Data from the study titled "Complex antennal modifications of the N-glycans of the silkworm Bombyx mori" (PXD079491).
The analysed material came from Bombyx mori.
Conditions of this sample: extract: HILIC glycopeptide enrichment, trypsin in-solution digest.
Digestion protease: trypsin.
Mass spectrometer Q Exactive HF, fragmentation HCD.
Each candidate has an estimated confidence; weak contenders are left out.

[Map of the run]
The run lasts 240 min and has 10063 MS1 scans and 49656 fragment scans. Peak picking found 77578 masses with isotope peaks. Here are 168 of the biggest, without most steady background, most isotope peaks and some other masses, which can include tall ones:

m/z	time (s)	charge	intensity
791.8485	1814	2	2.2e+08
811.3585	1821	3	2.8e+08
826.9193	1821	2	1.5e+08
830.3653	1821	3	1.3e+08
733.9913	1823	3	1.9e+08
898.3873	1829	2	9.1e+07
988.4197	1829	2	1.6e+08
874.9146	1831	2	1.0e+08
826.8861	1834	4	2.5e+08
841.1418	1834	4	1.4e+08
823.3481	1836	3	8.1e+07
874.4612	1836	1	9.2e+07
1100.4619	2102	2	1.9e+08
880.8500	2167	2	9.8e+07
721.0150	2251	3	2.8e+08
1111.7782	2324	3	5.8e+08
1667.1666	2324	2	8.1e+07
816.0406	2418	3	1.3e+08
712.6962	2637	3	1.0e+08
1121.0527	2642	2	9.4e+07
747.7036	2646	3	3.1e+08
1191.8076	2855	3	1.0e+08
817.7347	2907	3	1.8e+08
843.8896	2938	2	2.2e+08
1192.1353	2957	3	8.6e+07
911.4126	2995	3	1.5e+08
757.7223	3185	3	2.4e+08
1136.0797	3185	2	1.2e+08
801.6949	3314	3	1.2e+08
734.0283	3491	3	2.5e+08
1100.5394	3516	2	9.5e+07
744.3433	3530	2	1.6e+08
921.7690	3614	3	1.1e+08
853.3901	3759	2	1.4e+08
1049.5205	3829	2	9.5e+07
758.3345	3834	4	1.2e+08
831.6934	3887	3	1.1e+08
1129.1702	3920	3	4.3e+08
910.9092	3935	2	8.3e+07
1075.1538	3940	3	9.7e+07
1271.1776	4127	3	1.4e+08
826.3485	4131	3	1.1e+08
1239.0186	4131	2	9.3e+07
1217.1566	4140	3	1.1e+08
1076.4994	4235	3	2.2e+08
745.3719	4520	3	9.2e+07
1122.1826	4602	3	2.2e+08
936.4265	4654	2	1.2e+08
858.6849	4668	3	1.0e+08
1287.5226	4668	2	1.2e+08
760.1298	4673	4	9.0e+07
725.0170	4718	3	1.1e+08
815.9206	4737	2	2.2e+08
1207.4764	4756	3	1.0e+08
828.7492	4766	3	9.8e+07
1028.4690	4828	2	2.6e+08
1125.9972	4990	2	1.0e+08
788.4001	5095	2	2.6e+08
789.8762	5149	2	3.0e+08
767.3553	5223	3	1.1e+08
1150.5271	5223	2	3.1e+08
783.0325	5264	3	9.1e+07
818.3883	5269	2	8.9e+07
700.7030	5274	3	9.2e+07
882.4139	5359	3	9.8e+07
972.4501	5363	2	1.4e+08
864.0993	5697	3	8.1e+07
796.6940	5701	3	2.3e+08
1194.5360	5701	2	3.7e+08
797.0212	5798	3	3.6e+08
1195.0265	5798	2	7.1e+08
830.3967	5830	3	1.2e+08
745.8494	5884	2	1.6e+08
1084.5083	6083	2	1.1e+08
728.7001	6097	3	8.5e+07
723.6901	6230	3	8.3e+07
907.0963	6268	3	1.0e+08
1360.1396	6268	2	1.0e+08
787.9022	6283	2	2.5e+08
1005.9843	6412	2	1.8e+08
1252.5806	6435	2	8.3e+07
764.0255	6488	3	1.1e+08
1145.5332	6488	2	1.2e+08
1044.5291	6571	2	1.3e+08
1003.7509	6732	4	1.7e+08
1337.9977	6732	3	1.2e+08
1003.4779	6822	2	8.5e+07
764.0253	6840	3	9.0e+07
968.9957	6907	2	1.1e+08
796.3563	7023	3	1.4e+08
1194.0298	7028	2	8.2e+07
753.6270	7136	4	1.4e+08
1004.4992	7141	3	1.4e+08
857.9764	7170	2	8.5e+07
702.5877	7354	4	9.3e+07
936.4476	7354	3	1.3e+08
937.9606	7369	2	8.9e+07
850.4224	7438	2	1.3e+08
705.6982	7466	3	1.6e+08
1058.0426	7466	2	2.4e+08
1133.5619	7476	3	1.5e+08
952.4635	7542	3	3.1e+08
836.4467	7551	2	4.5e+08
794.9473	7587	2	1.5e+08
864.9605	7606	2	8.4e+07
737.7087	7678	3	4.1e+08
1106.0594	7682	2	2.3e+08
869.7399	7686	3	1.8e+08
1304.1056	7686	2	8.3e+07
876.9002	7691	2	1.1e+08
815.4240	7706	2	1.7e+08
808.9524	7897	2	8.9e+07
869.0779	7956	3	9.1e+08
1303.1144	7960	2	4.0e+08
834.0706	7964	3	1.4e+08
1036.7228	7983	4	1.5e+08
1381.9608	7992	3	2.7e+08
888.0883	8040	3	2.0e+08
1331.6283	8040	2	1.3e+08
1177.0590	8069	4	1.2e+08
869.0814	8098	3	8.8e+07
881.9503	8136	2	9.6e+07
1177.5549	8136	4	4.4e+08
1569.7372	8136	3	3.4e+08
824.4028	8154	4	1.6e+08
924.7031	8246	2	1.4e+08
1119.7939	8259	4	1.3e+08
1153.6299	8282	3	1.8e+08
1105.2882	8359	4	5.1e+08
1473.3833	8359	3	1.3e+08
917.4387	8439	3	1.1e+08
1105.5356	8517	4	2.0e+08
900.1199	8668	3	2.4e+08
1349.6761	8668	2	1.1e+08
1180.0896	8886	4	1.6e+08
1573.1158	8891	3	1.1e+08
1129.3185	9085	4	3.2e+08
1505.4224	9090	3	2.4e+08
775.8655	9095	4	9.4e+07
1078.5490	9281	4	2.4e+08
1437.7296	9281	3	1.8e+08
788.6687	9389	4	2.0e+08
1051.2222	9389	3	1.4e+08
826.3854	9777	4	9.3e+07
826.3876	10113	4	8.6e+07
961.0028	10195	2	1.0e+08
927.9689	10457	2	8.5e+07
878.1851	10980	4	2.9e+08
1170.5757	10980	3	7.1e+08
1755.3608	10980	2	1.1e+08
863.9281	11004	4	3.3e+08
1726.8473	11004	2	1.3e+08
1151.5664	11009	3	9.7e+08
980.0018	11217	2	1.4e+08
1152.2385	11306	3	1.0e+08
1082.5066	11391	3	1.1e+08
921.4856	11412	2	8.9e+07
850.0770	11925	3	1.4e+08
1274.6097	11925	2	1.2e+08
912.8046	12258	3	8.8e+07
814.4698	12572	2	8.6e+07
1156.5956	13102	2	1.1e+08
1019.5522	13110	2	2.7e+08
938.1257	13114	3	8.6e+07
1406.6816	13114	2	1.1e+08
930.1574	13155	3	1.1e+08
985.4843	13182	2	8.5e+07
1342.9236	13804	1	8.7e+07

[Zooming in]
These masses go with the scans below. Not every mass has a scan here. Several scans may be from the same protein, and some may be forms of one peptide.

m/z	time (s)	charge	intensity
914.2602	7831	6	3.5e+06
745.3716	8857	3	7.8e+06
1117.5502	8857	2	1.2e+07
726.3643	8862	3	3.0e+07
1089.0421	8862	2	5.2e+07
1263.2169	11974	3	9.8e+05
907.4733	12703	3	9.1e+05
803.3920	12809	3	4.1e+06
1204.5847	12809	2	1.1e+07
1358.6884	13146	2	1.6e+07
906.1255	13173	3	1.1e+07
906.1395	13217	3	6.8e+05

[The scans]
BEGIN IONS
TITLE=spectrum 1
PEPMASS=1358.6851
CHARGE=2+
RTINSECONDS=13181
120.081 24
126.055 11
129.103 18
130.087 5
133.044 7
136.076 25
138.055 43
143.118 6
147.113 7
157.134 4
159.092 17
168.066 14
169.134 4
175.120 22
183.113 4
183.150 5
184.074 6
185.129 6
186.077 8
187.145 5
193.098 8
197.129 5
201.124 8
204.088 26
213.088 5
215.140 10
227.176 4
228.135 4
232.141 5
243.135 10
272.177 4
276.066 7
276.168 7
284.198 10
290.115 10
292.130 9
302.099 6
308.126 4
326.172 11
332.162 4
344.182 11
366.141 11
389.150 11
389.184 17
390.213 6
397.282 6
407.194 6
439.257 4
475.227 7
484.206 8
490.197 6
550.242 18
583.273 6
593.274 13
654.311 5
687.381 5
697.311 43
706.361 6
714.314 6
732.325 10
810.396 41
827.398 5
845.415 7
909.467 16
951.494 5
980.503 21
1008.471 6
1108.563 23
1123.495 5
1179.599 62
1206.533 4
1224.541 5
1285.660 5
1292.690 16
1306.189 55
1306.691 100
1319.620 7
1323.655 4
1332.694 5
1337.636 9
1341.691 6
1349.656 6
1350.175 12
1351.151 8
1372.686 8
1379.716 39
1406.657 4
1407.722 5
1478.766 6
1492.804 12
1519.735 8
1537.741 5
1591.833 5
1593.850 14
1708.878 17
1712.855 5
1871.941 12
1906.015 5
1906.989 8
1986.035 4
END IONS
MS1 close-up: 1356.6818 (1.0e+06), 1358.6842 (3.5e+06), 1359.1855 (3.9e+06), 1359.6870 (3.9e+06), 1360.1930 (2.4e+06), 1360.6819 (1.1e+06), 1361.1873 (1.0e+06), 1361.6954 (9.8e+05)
Shortlist:
1. LETLC(cam)DLYDTLSIAQAVIFC(cam)NTR (99%)
From: Eukaryotic initiation factor 4A (692781, Q1HPW2)
Peak assignments:
m/z 120.081: immonium F
m/z 133.044: immonium C(cam)
m/z 136.076: immonium Y
m/z 157.134: int. IA-28
m/z 175.120: y1
m/z 183.113: int. LS-18
m/z 185.129: int. IA
m/z 201.124: int. LS
m/z 215.140: a2
m/z 243.135: b2
m/z 276.066: int. C(cam)D
m/z 276.168: y2
m/z 284.198: int. AVI
m/z 326.172: b3-18
m/z 344.182: b3
m/z 389.150: int. LC(cam)D
m/z 390.213: y3
m/z 439.257: b4-18
m/z 490.197: int. TLC(cam)D
m/z 550.242: y4
m/z 697.311: y5
m/z 714.314: b6-18
m/z 732.325: b6
m/z 810.396: y6
m/z 827.398: b7-18
m/z 845.415: b7
m/z 909.467: y7
m/z 980.503: y8
m/z 1008.471: b8
m/z 1108.563: y9
m/z 1123.495: b9
m/z 1179.599: y10
m/z 1206.533: b10-18
m/z 1224.541: b10
m/z 1292.690: y11
m/z 1319.620: b11-18
m/z 1337.636: b11
m/z 1350.175: parent-17(2+)
m/z 1379.716: y12
m/z 1406.657: b12-18
m/z 1492.804: y13
m/z 1519.735: b13-18
m/z 1537.741: b13
m/z 1593.850: y14
m/z 1708.878: y15
m/z 1871.941: y16

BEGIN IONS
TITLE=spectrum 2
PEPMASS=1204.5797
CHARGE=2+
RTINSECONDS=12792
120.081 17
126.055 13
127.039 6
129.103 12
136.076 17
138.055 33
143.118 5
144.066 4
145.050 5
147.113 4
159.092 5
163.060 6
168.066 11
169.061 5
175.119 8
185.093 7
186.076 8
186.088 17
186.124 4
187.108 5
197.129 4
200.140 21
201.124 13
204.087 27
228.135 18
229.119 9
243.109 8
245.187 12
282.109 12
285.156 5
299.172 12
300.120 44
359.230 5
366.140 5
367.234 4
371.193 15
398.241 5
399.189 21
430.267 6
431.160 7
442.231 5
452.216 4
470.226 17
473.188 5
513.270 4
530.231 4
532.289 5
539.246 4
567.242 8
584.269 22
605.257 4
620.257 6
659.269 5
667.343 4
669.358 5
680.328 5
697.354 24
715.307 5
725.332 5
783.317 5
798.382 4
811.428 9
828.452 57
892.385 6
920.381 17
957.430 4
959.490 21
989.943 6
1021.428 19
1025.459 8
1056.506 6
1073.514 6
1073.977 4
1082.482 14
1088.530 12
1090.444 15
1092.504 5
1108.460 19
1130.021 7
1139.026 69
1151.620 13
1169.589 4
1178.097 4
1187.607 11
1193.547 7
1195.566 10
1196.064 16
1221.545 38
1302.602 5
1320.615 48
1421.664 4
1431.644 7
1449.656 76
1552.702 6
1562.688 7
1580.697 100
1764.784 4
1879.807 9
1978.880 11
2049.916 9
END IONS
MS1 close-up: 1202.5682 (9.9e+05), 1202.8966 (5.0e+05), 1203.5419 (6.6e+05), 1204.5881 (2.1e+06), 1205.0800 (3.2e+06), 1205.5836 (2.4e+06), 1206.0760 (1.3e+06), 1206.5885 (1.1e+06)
Shortlist:
1. DIEDFYHTSIVEMPSDVANLI (99%)
From: Eukaryotic initiation factor 4A (692781, Q1HPW2)
Peak assignments:
m/z 120.081: immonium F
m/z 136.076: immonium Y
m/z 185.093: int. PS
m/z 186.088: int. AN
m/z 200.140: int. NL-28
m/z 201.124: a2
m/z 228.135: int. NL
m/z 229.119: b2
m/z 245.187: y2
m/z 282.109: int. PSD-18
m/z 285.156: int. VAN
m/z 299.172: int. ANL
m/z 300.120: int. PSD
m/z 359.230: y3
m/z 398.241: int. VANL
m/z 399.189: int. PSDV
m/z 430.267: y4
m/z 431.160: int. MPSD
m/z 470.226: int. PSDVA
m/z 473.188: b4
m/z 584.269: int. PSDVAN
m/z 620.257: b5
m/z 725.332: b12(2+)
m/z 783.317: b6
m/z 811.428: y8-17
m/z 828.452: y8
m/z 892.385: a7
m/z 920.381: b7
m/z 959.490: y9
m/z 989.943: b17(2+)
m/z 1021.428: b8
m/z 1025.459: b18(2+)
m/z 1073.977: b19-17(2+)
m/z 1082.482: b19(2+)
m/z 1088.530: y10
m/z 1090.444: b9-18
m/z 1108.460: b9
m/z 1130.021: b20-18(2+)
m/z 1139.026: b20(2+)
m/z 1169.589: y11-18
m/z 1187.607: y11
m/z 1193.547: a10
m/z 1195.566: parent-18(2+)
m/z 1196.064: parent-17(2+)
m/z 1221.545: b10
m/z 1302.602: b11-18
m/z 1320.615: b11
m/z 1421.664: a12
m/z 1431.644: b12-18
m/z 1449.656: b12
m/z 1552.702: a13
m/z 1562.688: b13-18
m/z 1580.697: b13
m/z 1764.784: b15
m/z 1879.807: b16
m/z 1978.880: b17
m/z 2049.916: b18

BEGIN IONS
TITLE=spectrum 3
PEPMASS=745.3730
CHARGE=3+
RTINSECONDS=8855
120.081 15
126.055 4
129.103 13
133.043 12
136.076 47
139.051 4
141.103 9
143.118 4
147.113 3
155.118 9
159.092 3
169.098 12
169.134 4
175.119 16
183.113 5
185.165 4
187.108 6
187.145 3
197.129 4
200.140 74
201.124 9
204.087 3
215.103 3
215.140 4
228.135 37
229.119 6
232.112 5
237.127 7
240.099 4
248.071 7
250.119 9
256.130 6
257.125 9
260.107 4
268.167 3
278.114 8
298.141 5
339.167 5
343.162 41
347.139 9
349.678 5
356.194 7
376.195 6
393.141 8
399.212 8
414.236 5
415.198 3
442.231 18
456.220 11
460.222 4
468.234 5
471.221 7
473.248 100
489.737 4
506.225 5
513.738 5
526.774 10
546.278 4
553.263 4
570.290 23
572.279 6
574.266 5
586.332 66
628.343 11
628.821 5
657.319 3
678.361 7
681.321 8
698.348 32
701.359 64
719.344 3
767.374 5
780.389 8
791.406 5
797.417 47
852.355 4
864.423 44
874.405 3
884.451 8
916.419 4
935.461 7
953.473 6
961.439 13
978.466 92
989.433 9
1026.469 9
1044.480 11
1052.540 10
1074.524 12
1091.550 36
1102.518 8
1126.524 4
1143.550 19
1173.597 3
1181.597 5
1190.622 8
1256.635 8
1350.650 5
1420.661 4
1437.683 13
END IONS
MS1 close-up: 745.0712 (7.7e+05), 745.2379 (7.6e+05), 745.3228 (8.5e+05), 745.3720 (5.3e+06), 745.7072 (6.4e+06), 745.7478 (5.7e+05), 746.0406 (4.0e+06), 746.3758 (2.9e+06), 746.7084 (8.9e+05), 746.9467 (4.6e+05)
Shortlist: no confident match

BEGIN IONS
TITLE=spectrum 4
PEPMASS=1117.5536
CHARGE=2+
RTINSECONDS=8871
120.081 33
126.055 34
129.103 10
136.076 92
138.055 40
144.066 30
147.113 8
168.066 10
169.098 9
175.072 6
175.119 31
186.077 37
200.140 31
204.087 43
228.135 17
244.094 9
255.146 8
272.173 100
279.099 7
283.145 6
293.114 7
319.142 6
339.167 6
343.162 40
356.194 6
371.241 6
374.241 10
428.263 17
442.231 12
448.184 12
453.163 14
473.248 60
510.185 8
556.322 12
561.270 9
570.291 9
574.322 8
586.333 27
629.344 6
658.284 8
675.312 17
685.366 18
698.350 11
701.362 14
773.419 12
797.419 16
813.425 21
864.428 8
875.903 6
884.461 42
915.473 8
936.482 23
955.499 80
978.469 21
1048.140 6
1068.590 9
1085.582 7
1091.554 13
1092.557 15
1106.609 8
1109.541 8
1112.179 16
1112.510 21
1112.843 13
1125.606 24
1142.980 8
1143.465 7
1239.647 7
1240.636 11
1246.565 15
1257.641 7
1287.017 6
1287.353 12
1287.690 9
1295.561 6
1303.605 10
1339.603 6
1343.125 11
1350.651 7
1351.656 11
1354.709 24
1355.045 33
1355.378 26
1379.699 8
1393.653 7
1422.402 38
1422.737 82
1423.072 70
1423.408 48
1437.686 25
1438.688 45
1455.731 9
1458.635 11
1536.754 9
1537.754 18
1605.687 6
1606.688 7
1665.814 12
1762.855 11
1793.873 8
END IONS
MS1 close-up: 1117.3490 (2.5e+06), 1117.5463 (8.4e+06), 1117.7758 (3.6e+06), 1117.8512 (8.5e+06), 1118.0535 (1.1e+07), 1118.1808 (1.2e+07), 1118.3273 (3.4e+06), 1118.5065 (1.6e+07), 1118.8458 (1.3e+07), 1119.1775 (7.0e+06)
Shortlist:
1. (cam)-GIDVQQVSC(cam)VINYDLPSNR (75%)
2. anything else (25%)
From: Eukaryotic initiation factor 4A (692781, Q1HPW2), if the peptide is right
Peak assignments:
m/z 136.076: immonium Y
m/z 175.119: y1
m/z 200.140: a2
m/z 228.135: b2
m/z 343.162: b3
m/z 356.194: int. VQQ
m/z 442.231: b4
m/z 473.248: y4
m/z 570.291: b5
m/z 586.333: y5
m/z 698.350: b6
m/z 701.362: y6
m/z 797.419: b7
m/z 864.428: y7
m/z 978.469: y8
m/z 1091.554: y9
m/z 1092.557: y9 iso1
m/z 1350.651: y11
m/z 1437.686: y12
m/z 1536.754: y13

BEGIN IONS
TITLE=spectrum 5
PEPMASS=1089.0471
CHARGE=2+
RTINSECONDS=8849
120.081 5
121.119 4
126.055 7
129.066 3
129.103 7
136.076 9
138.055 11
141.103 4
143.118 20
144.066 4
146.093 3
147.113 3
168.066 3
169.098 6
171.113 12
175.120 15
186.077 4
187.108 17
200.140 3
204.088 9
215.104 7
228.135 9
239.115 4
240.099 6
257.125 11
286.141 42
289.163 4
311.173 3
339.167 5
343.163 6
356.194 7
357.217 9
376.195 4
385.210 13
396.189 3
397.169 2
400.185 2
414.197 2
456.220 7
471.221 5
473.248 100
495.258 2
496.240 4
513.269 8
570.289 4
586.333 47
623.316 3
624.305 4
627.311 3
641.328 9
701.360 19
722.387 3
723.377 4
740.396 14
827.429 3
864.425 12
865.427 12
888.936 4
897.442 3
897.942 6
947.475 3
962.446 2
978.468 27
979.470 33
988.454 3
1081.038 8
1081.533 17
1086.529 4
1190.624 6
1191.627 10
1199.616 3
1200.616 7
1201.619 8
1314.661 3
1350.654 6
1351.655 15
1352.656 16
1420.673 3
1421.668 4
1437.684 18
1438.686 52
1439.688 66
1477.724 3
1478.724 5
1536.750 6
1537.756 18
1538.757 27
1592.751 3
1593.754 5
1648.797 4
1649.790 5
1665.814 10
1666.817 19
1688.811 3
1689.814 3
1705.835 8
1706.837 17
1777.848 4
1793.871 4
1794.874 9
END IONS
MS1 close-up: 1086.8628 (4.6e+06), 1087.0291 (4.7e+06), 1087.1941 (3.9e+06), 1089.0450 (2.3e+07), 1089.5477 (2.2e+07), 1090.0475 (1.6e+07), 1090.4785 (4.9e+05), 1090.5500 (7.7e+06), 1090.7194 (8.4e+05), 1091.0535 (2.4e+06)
Shortlist:
1. GIDVQQVSC(cam)VINYDLPSNR (99%)
From: Eukaryotic initiation factor 4A (692781, Q1HPW2)
Peak assignments:
m/z 136.076: immonium Y
m/z 143.118: a2
m/z 169.098: int. VS-18
m/z 171.113: b2
m/z 175.120: y1
m/z 187.108: int. VS
m/z 200.140: int. VQ-28
m/z 215.104: int. DV
m/z 228.135: int. VQ
m/z 257.125: int. QQ
m/z 286.141: b3
m/z 289.163: y2
m/z 343.163: int. DVQ
m/z 356.194: int. VQQ
m/z 357.217: a4
m/z 376.195: y3
m/z 385.210: b4
m/z 456.220: y4-17
m/z 471.221: int. DVQQ
m/z 473.248: y4
m/z 495.258: b5-18
m/z 496.240: b5-17
m/z 513.269: b5
m/z 586.333: y5
m/z 623.316: b6-18
m/z 624.305: b6-17
m/z 641.328: b6
m/z 701.360: y6
m/z 722.387: b7-18
m/z 723.377: b7-17
m/z 740.396: b7
m/z 827.429: b8
m/z 864.425: y7
m/z 865.427: y7 iso1
m/z 978.468: y8
m/z 979.470: y8 iso1
m/z 1086.529: b10
m/z 1190.624: y10
m/z 1199.616: b11
m/z 1350.654: y11
m/z 1437.684: y12
m/z 1536.750: y13

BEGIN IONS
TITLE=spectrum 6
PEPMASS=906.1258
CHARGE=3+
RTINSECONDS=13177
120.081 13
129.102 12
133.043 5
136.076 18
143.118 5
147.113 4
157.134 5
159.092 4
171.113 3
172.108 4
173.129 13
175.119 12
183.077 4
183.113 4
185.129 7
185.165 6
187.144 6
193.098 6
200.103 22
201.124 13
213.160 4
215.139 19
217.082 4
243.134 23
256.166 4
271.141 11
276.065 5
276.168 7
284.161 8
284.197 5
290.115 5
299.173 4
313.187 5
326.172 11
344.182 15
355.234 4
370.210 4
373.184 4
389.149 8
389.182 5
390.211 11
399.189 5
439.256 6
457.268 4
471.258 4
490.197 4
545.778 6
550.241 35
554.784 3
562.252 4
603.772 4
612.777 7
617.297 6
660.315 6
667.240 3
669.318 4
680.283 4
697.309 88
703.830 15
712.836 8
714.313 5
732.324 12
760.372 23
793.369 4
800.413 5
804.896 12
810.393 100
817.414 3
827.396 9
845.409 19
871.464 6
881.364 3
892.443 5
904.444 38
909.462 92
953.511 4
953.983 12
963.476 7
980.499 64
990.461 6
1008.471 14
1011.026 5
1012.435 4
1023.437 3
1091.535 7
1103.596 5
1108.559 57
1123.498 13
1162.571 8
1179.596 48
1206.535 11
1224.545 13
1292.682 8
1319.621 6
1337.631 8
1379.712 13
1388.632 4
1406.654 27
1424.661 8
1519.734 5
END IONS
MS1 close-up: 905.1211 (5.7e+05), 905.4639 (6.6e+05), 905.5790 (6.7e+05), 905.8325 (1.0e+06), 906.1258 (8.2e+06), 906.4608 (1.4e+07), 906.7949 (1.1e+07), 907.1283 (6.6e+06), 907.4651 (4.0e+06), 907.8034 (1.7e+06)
The same neutral mass as scan 1, at another charge and at about the same time. Recurring here: scan 1's y5, y6, y7, y8, y9, y10, y11 and y12.
Shortlist:
1. LETLC(cam)DLYDTLSIAQAVIFC(cam)NTR (99%)
From: Eukaryotic initiation factor 4A (692781, Q1HPW2)
Peak assignments:
m/z 120.081: immonium F
m/z 133.043: immonium C(cam)
m/z 136.076: immonium Y
m/z 143.118: int. AV-28
m/z 157.134: int. IA-28
m/z 171.113: int. AV
m/z 172.108: int. AQ-28
m/z 173.129: int. LS-28
m/z 175.119: y1
m/z 183.113: int. LS-18
m/z 185.129: int. IA
m/z 185.165: int. VI-28
m/z 200.103: int. AQ
m/z 201.124: int. LS
m/z 213.160: int. VI
m/z 215.139: a2
m/z 217.082: int. DT
m/z 243.134: b2
m/z 271.141: int. AQA
m/z 276.065: int. C(cam)D
m/z 276.168: y2
m/z 284.197: int. AVI
m/z 299.173: int. QAV
m/z 313.187: int. IAQ
m/z 326.172: b3-18
m/z 344.182: b3
m/z 370.210: int. AQAV
m/z 373.184: y3-17
m/z 389.149: int. LC(cam)D
m/z 390.211: y3
m/z 439.256: b4-18
m/z 457.268: b4
m/z 490.197: int. TLC(cam)D
m/z 545.778: y9-18(2+)
m/z 550.241: y4
m/z 554.784: y9(2+)
m/z 617.297: b5
m/z 680.283: y5-17
m/z 697.309: y5
m/z 714.313: b6-18
m/z 732.324: b6
m/z 793.369: y6-17
m/z 810.393: y6
m/z 817.414: a7
m/z 827.396: b7-18
m/z 845.409: b7
m/z 892.443: y7-17
m/z 909.462: y7
m/z 963.476: y8-17
m/z 980.499: y8
m/z 990.461: b8-18
m/z 1008.471: b8
m/z 1091.535: y9-17
m/z 1108.559: y9
m/z 1123.498: b9
m/z 1162.571: y10-17
m/z 1179.596: y10
m/z 1206.535: b10-18
m/z 1224.545: b10
m/z 1292.682: y11
m/z 1319.621: b11-18
m/z 1337.631: b11
m/z 1379.712: y12
m/z 1406.654: b12-18
m/z 1424.661: b12
m/z 1519.734: b13-18

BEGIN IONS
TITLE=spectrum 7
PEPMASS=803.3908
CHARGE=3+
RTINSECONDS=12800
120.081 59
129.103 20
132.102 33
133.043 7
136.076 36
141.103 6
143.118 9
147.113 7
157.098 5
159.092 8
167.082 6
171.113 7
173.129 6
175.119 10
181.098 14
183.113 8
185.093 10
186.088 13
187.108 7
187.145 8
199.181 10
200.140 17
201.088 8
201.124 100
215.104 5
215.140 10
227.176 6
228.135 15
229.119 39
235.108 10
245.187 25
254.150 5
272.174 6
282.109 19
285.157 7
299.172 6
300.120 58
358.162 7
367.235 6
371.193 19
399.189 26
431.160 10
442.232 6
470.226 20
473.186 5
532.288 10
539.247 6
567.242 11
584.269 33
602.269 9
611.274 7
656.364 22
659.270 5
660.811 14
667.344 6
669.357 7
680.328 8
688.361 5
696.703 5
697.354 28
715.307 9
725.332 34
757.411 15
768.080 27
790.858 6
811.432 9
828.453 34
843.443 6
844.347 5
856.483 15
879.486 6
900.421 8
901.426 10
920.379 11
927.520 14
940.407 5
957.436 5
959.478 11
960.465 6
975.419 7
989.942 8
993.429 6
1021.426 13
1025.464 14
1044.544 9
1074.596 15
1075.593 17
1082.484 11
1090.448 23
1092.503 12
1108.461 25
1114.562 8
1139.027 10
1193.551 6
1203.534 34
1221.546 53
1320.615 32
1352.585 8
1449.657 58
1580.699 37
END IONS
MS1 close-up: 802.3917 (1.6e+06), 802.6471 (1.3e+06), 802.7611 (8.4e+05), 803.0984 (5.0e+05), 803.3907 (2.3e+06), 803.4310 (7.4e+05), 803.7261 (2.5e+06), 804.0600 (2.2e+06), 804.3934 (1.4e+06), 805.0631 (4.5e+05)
The same neutral mass as scan 2, in a different charge state and at about the same time. Shared peaks include scan 2's b12(2+), b13, b17(2+), b18(2+), b19(2+), b20(2+), y2 and y8.
Shortlist:
1. DIEDFYHTSIVEMPSDVANLI (99%)
From: Eukaryotic initiation factor 4A (692781, Q1HPW2)
Peak assignments:
m/z 120.081: immonium F
m/z 132.102: y1
m/z 136.076: immonium Y
m/z 143.118: int. VA-28
m/z 157.098: int. PS-28
m/z 167.082: int. PS-18
m/z 171.113: int. VA
m/z 185.093: int. PS
m/z 186.088: int. AN
m/z 187.108: int. DV-28
m/z 200.140: int. NL-28
m/z 201.124: a2
m/z 215.104: int. DV
m/z 227.176: y2-18
m/z 228.135: int. NL
m/z 229.119: b2
m/z 245.187: y2
m/z 282.109: int. PSD-18
m/z 285.157: int. VAN
m/z 299.172: int. ANL
m/z 300.120: int. PSD
m/z 358.162: b3
m/z 399.189: int. PSDV
m/z 431.160: int. MPSD
m/z 470.226: int. PSDVA
m/z 473.186: b4
m/z 584.269: int. PSDVAN
m/z 602.269: b10-18(2+)
m/z 611.274: b10(2+)
m/z 660.811: b11(2+)
m/z 725.332: b12(2+)
m/z 790.858: b13(2+)
m/z 828.453: y8
m/z 920.379: b7
m/z 940.407: b16(2+)
m/z 989.942: b17(2+)
m/z 993.429: a8
m/z 1021.426: b8
m/z 1025.464: b18(2+)
m/z 1082.484: b19(2+)
m/z 1090.448: b9-18
m/z 1108.461: b9
m/z 1139.027: b20(2+)
m/z 1193.551: a10
m/z 1203.534: b10-18
m/z 1221.546: b10
m/z 1320.615: b11
m/z 1449.657: b12
m/z 1580.699: b13

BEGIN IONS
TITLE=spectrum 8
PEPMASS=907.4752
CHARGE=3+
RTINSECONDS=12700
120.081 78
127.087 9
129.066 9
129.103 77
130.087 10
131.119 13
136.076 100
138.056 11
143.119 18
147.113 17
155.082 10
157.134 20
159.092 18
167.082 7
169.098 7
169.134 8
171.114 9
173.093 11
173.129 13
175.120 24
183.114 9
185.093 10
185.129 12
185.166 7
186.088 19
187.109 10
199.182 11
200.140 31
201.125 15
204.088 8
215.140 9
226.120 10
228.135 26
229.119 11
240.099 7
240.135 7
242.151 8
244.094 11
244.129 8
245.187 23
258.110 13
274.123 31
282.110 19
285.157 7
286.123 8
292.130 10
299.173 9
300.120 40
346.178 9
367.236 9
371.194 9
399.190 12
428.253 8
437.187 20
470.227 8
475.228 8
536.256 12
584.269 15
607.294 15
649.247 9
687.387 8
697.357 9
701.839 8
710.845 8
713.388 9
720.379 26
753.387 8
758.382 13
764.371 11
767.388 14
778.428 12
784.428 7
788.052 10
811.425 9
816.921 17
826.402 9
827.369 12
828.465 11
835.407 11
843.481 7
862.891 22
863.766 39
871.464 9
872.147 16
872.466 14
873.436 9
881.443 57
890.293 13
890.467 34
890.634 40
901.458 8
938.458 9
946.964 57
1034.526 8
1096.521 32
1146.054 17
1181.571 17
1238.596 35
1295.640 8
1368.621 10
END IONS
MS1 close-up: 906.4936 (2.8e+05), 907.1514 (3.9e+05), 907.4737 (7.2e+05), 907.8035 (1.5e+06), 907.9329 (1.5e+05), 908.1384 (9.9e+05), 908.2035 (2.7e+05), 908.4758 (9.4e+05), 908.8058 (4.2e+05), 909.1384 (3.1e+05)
Relative to scan 7, this peptide measures about 312.25 Da heavier. The peaks in common include that scan's y2. Moved by the same mass, divided by the ion's charge: that scan's b10(2+) to 767.388 (b13(2+) here), b11(2+) to 816.921 (b14(2+) here), b12(2+) to 881.443 (b15(2+) here), b13(2+) to 946.964 (b16(2+) here), b16(2+) to 1096.521 (b19(2+) here).
Shortlist:
1. ALKDIEDFYHTSIVEMPSDVANLI (90%)
From: Eukaryotic initiation factor 4A (692781, Q1HPW2)
Peak assignments:
m/z 120.081: immonium F
m/z 136.076: immonium Y
m/z 157.134: a2
m/z 185.129: b2
m/z 245.187: y2
m/z 282.110: int. PSD-18
m/z 285.157: int. VAN
m/z 299.173: int. ANL
m/z 300.120: int. PSD
m/z 399.190: int. PSDV
m/z 428.253: b4
m/z 470.227: int. PSDVA
m/z 584.269: int. PSDVAN
m/z 701.839: b12-18(2+)
m/z 710.845: b12(2+)
m/z 713.388: y7-18
m/z 758.382: b13-18(2+)
m/z 767.388: b13(2+)
m/z 811.425: y8-17
m/z 816.921: b14(2+)
m/z 881.443: b15(2+)
m/z 901.458: parent-18(3+)
m/z 938.458: b16-17(2+)
m/z 946.964: b16(2+)
m/z 1096.521: b19(2+)
m/z 1146.054: b20(2+)
m/z 1181.571: b21(2+)
m/z 1238.596: b22(2+)

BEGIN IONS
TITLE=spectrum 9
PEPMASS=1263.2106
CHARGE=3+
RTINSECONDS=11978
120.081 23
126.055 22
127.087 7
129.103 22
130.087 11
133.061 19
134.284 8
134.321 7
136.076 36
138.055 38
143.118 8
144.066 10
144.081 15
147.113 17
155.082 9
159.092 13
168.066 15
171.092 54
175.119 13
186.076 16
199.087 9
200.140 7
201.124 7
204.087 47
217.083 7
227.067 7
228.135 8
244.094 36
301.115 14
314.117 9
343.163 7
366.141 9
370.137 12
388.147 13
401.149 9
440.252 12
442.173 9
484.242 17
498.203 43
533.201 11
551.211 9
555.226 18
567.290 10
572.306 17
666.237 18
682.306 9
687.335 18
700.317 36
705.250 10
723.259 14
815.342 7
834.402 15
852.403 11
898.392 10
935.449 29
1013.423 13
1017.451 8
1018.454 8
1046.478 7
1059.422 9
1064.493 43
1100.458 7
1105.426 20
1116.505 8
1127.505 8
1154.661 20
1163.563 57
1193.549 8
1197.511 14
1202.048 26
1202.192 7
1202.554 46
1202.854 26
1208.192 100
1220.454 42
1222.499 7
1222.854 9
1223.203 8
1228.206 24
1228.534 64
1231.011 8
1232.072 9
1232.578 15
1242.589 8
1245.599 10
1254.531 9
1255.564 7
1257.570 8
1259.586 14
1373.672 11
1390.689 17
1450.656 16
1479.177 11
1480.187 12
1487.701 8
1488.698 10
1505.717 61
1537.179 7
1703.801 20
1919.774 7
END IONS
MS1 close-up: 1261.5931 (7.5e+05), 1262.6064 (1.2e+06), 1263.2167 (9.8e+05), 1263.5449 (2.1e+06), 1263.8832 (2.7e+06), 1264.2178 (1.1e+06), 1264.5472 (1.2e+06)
Shortlist:
1. DQGSYDGPPGMDPGTLDTDWDQVVETFDDMNLKE (90%)
From: Eukaryotic initiation factor 4A (692781, Q1HPW2)
Peak assignments:
m/z 120.081: immonium F
m/z 136.076: immonium Y
m/z 159.092: immonium W
m/z 227.067: b2-17
m/z 244.094: b2
m/z 301.115: b3
m/z 370.137: b4-18
m/z 388.147: b4
m/z 533.201: b5-18
m/z 551.211: b5
m/z 666.237: b6
m/z 705.250: b7-18
m/z 723.259: b7
m/z 1105.426: b11
m/z 1220.454: b12
m/z 1919.774: b19

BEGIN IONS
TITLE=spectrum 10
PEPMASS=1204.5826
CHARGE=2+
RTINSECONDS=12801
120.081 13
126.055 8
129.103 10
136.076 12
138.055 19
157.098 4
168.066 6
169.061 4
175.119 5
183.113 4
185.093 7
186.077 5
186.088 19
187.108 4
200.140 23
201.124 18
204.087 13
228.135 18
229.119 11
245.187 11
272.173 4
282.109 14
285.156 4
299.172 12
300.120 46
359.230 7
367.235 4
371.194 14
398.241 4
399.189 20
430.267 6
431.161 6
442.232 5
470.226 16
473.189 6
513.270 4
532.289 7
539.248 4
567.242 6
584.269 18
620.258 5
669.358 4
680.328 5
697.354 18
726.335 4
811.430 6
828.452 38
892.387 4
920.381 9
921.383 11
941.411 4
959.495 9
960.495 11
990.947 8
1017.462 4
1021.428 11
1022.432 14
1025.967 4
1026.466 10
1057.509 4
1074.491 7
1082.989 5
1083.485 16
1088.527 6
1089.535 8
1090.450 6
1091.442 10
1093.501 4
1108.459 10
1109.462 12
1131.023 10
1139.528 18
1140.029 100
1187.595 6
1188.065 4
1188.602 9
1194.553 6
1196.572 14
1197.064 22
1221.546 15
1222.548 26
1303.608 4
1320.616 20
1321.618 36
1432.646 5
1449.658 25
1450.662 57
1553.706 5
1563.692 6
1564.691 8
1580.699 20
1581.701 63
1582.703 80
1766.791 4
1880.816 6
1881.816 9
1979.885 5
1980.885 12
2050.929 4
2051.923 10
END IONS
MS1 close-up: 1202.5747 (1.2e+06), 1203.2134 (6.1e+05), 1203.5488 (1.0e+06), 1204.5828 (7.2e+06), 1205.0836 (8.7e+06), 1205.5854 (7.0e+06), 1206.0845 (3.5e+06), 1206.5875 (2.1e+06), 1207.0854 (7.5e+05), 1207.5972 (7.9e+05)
Same neutral mass as scan 7, at another charge and at about the same time. The peaks in common include that scan's b8, b9, b10, b11, b12, b13, y2 and y8.
Shortlist:
1. DIEDFYHTSIVEMPSDVANLI (99%)
From: Eukaryotic initiation factor 4A (692781, Q1HPW2)
Peak assignments:
m/z 120.081: immonium F
m/z 136.076: immonium Y
m/z 201.124: a2
m/z 229.119: b2
m/z 245.187: y2
m/z 282.109: int. PSD-18
m/z 285.156: int. VAN
m/z 299.172: int. ANL
m/z 300.120: int. PSD
m/z 359.230: y3
m/z 398.241: int. VANL
m/z 399.189: int. PSDV
m/z 430.267: y4
m/z 431.161: int. MPSD
m/z 470.226: int. PSDVA
m/z 473.189: b4
m/z 584.269: int. PSDVAN
m/z 620.258: b5
m/z 828.452: y8
m/z 892.387: a7
m/z 920.381: b7
m/z 959.495: y9
m/z 960.495: y9 iso1
m/z 1021.428: b8
m/z 1022.432: b8 iso1
m/z 1088.527: y10
m/z 1089.535: y10 iso1
m/z 1090.450: b9-18
m/z 1108.459: b9
m/z 1109.462: b9 iso1
m/z 1187.595: y11
m/z 1221.546: b10
m/z 1320.616: b11
m/z 1449.658: b12
m/z 1580.699: b13

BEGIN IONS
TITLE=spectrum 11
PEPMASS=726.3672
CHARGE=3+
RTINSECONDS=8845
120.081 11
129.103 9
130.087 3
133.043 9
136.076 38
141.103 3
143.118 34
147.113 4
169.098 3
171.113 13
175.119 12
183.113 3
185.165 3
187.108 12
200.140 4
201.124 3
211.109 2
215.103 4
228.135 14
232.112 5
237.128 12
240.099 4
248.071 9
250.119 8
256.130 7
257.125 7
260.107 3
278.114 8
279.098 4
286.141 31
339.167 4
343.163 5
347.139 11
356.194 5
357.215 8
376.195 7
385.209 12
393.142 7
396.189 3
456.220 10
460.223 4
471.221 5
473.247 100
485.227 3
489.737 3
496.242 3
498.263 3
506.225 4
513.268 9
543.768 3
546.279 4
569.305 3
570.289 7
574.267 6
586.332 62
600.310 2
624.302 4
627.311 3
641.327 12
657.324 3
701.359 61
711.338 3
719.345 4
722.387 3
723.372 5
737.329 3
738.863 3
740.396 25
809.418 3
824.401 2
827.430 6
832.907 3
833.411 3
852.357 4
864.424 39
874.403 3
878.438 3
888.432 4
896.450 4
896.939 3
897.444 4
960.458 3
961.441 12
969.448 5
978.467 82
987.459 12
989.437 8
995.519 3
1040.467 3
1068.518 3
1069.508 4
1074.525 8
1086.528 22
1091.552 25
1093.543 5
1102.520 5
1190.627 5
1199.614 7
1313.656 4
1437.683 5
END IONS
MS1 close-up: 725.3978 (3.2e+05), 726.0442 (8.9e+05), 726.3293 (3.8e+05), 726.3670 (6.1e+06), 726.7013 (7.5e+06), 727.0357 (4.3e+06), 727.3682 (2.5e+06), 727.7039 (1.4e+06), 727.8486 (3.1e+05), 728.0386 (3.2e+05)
Same neutral mass as scan 5, at another charge and at about the same time. The peaks in common include that scan's y3, y4, y5, y6, y7, y8, y10 and y12.
Shortlist:
1. GIDVQQVSC(cam)VINYDLPSNR (99%)
From: Eukaryotic initiation factor 4A (692781, Q1HPW2)
Peak assignments:
m/z 133.043: immonium C(cam)
m/z 136.076: immonium Y
m/z 143.118: a2
m/z 169.098: int. VS-18
m/z 171.113: b2
m/z 175.119: y1
m/z 187.108: int. VS
m/z 200.140: int. VQ-28
m/z 215.103: int. DV
m/z 228.135: int. VQ
m/z 232.112: int. C(cam)V-28
m/z 237.128: y4(2+)
m/z 248.071: int. SC(cam)
m/z 250.119: int. NY-28
m/z 257.125: int. QQ
m/z 260.107: int. C(cam)V
m/z 278.114: int. NY
m/z 279.098: int. YD
m/z 286.141: b3
m/z 343.163: int. DVQ
m/z 347.139: int. VSC(cam)
m/z 356.194: int. VQQ
m/z 357.215: a4
m/z 376.195: y3
m/z 385.209: b4
m/z 393.142: int. NYD
m/z 456.220: y4-17
m/z 460.223: int. SC(cam)VI
m/z 471.221: int. DVQQ
m/z 473.247: y4
m/z 489.737: y8(2+)
m/z 496.242: b5-17
m/z 506.225: int. INYD
m/z 513.268: b5
m/z 546.279: y9(2+)
m/z 569.305: y5-17
m/z 586.332: y5
m/z 624.302: b6-17
m/z 641.327: b6
m/z 701.359: y6
m/z 719.345: y12(2+)
m/z 722.387: b7-18
m/z 723.372: b7-17
m/z 740.396: b7
m/z 809.418: b8-18
m/z 824.401: y14-17(2+)
m/z 827.430: b8
m/z 832.907: y14(2+)
m/z 833.411: y14(2+) iso1
m/z 864.424: y7
m/z 888.432: y15-17(2+)
m/z 896.939: y15(2+)
m/z 897.444: y15(2+) iso1
m/z 960.458: y8-18
m/z 961.441: y8-17
m/z 969.448: b9-18
m/z 978.467: y8
m/z 987.459: b9
m/z 1068.518: b10-18
m/z 1069.508: b10-17
m/z 1074.525: y9-17
m/z 1086.528: b10
m/z 1091.552: y9
m/z 1190.627: y10
m/z 1199.614: b11
m/z 1313.656: b12
m/z 1437.683: y12

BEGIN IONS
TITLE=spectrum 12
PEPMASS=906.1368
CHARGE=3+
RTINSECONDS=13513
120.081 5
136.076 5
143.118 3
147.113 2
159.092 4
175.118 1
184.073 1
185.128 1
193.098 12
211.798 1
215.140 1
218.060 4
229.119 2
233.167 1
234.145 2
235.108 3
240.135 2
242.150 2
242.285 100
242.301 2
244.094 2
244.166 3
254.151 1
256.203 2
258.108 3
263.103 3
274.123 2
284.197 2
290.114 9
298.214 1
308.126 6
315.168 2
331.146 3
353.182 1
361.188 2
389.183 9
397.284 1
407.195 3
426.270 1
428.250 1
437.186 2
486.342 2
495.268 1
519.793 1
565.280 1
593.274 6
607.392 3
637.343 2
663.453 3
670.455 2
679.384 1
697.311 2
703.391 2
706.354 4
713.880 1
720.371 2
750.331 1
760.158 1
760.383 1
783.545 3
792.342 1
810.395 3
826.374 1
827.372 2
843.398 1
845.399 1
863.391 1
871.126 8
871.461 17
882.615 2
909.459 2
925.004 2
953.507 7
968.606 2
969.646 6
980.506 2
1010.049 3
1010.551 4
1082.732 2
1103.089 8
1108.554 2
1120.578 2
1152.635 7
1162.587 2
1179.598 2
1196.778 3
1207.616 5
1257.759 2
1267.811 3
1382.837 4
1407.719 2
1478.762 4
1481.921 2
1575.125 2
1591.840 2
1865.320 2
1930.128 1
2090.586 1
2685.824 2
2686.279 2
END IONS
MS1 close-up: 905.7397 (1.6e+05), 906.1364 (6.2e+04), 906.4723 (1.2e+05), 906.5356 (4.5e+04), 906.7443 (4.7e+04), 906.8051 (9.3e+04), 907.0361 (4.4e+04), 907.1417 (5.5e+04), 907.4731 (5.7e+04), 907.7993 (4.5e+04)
Same neutral mass as scan 1, in a different charge state, but 6 min later. The peaks in common include that scan's b7, y1, y5, y6, y7, y8, y9 and y10.
Shortlist:
1. LETLC(cam)DLYDTLSIAQAVIFC(cam)NTR (90%)
From: Eukaryotic initiation factor 4A (692781, Q1HPW2)
Peak assignments:
m/z 120.081: immonium F
m/z 136.076: immonium Y
m/z 175.118: y1
m/z 215.140: a2
m/z 697.311: y5
m/z 810.395: y6
m/z 845.399: b7
m/z 909.459: y7
m/z 980.506: y8
m/z 1108.554: y9
m/z 1162.587: y10-17
m/z 1179.598: y10

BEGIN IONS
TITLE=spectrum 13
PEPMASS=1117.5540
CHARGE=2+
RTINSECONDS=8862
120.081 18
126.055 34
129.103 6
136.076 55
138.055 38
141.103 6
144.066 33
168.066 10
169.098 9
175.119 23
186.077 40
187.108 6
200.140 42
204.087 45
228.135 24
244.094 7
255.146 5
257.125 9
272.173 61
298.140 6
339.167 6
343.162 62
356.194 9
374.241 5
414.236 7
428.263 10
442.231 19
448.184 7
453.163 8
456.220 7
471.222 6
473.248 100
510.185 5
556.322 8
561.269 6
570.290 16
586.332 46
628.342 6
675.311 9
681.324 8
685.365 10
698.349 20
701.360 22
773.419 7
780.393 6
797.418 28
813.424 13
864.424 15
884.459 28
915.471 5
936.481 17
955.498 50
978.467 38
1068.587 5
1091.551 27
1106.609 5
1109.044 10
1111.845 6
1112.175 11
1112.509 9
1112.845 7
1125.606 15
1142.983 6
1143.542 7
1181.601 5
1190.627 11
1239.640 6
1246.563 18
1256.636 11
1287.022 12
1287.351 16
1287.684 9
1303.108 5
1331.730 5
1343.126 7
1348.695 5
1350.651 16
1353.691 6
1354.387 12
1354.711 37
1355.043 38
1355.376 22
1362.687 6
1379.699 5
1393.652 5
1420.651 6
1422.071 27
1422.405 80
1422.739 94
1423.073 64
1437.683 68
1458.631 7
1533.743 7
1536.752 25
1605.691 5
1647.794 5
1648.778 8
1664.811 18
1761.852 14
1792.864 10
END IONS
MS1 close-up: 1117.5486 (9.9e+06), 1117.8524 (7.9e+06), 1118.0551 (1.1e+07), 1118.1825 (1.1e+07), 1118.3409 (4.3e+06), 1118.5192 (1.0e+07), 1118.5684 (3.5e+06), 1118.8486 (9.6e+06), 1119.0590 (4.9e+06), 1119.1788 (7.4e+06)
Against scan 11, this peptide measures about 57.01 Da heavier. Shared peaks include scan 11's y4, y5, y6, y7, y8, y9, y10 and y12. Shifted by that mass: that scan's b3 to 343.162, b4 to 442.231, b5 to 570.290, b6 to 698.349, b7 to 797.418.
Shortlist:
1. (cam)-GIDVQQVSC(cam)VINYDLPSNR (60%)
2. anything else (40%)
From: Eukaryotic initiation factor 4A (692781, Q1HPW2), if the peptide is right
Peak assignments:
m/z 136.076: immonium Y
m/z 169.098: int. VS-18
m/z 175.119: y1
m/z 187.108: int. VS
m/z 200.140: a2
m/z 228.135: b2
m/z 257.125: int. QQ
m/z 343.162: b3
m/z 356.194: int. VQQ
m/z 414.236: a4
m/z 442.231: b4
m/z 456.220: y4-17
m/z 471.222: int. DVQQ
m/z 473.248: y4
m/z 570.290: b5
m/z 586.332: y5
m/z 681.324: b6-17
m/z 698.349: b6
m/z 701.360: y6
m/z 780.393: b7-17
m/z 797.418: b7
m/z 864.424: y7
m/z 978.467: y8
m/z 1091.551: y9
m/z 1109.044: parent-17(2+)
m/z 1143.542: b10
m/z 1190.627: y10
m/z 1256.636: b11
m/z 1350.651: y11
m/z 1420.651: y12-17
m/z 1437.683: y12
m/z 1533.743: b13
m/z 1536.752: y13
m/z 1647.794: y14-17
m/z 1648.778: b14
m/z 1664.811: y14
m/z 1761.852: b15
m/z 1792.864: y15

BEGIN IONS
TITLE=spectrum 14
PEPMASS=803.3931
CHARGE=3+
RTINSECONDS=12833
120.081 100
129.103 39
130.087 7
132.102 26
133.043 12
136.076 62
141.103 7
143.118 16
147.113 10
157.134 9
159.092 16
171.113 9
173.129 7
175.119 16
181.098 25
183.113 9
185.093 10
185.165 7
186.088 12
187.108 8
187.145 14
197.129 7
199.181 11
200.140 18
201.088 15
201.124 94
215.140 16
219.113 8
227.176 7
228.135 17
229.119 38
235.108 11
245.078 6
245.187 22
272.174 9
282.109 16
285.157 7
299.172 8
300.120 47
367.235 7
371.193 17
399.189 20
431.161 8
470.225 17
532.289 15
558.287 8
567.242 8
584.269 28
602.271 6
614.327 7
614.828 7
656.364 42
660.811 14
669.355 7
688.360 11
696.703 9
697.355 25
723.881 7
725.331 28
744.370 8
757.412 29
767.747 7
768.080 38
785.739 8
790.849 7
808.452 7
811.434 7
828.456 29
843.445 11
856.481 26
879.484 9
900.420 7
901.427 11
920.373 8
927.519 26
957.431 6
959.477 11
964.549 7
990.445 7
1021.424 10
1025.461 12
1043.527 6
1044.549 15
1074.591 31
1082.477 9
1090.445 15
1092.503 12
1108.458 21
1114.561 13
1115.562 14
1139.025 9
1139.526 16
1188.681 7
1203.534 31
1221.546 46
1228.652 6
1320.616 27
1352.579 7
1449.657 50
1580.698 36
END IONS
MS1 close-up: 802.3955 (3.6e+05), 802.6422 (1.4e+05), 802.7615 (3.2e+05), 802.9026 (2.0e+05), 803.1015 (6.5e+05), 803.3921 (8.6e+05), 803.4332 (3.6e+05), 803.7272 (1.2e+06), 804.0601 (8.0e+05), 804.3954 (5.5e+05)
Same neutral mass as scan 10, in a different charge state. Recurring here: that scan's b8, b9, b10, b11, b12, b13, y2 and y8.
Shortlist:
1. DIEDFYHTSIVEMPSDVANLI (99%)
From: Eukaryotic initiation factor 4A (692781, Q1HPW2)
Peak assignments:
m/z 120.081: immonium F
m/z 132.102: y1
m/z 136.076: immonium Y
m/z 143.118: int. VA-28
m/z 171.113: int. VA
m/z 185.093: int. PS
m/z 186.088: int. AN
m/z 200.140: int. NL-28
m/z 201.124: a2
m/z 227.176: y2-18
m/z 228.135: int. NL
m/z 229.119: b2
m/z 245.078: int. ED
m/z 245.187: y2
m/z 282.109: int. PSD-18
m/z 285.157: int. VAN
m/z 299.172: int. ANL
m/z 300.120: int. PSD
m/z 399.189: int. PSDV
m/z 431.161: int. MPSD
m/z 470.225: int. PSDVA
m/z 584.269: int. PSDVAN
m/z 602.271: b10-18(2+)
m/z 660.811: b11(2+)
m/z 725.331: b12(2+)
m/z 790.849: b13(2+)
m/z 828.456: y8
m/z 920.373: b7
m/z 1021.424: b8
m/z 1025.461: b18(2+)
m/z 1082.477: b19(2+)
m/z 1090.445: b9-18
m/z 1108.458: b9
m/z 1139.025: b20(2+)
m/z 1139.526: b20(2+) iso1
m/z 1203.534: b10-18
m/z 1221.546: b10
m/z 1320.616: b11
m/z 1449.657: b12
m/z 1580.698: b13

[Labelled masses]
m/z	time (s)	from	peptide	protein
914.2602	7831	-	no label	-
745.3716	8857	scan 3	no label	-
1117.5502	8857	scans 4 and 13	(cam)-GIDVQQVSC(cam)VINYDLPSNR (uncertain)	Eukaryotic initiation factor 4A (Q1HPW2), if the peptide is right
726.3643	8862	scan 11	GIDVQQVSC(cam)VINYDLPSNR	Eukaryotic initiation factor 4A (Q1HPW2)
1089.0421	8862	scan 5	GIDVQQVSC(cam)VINYDLPSNR	Eukaryotic initiation factor 4A (Q1HPW2)
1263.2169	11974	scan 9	DQGSYDGPPGMDPGTLDTDWDQVVETFDDMNLKE	Eukaryotic initiation factor 4A (Q1HPW2)
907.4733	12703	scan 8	ALKDIEDFYHTSIVEMPSDVANLI	Eukaryotic initiation factor 4A (Q1HPW2)
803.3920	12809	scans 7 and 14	DIEDFYHTSIVEMPSDVANLI	Eukaryotic initiation factor 4A (Q1HPW2)
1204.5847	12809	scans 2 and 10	DIEDFYHTSIVEMPSDVANLI	Eukaryotic initiation factor 4A (Q1HPW2)
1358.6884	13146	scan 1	LETLC(cam)DLYDTLSIAQAVIFC(cam)NTR	Eukaryotic initiation factor 4A (Q1HPW2)
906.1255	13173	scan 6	LETLC(cam)DLYDTLSIAQAVIFC(cam)NTR	Eukaryotic initiation factor 4A (Q1HPW2)
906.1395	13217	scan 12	LETLC(cam)DLYDTLSIAQAVIFC(cam)NTR	Eukaryotic initiation factor 4A (Q1HPW2)

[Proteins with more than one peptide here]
- Scans 1, 2, 5, 6, 7, 8, 9, 10, 11, 12 and 14: 5 peptides of Eukaryotic initiation factor 4A (692781, Q1HPW2). These scans cover residues 23-56, 274-296, 349-367 and 397-420 of its 420 residues. Scans 4 and 13 may belong here too.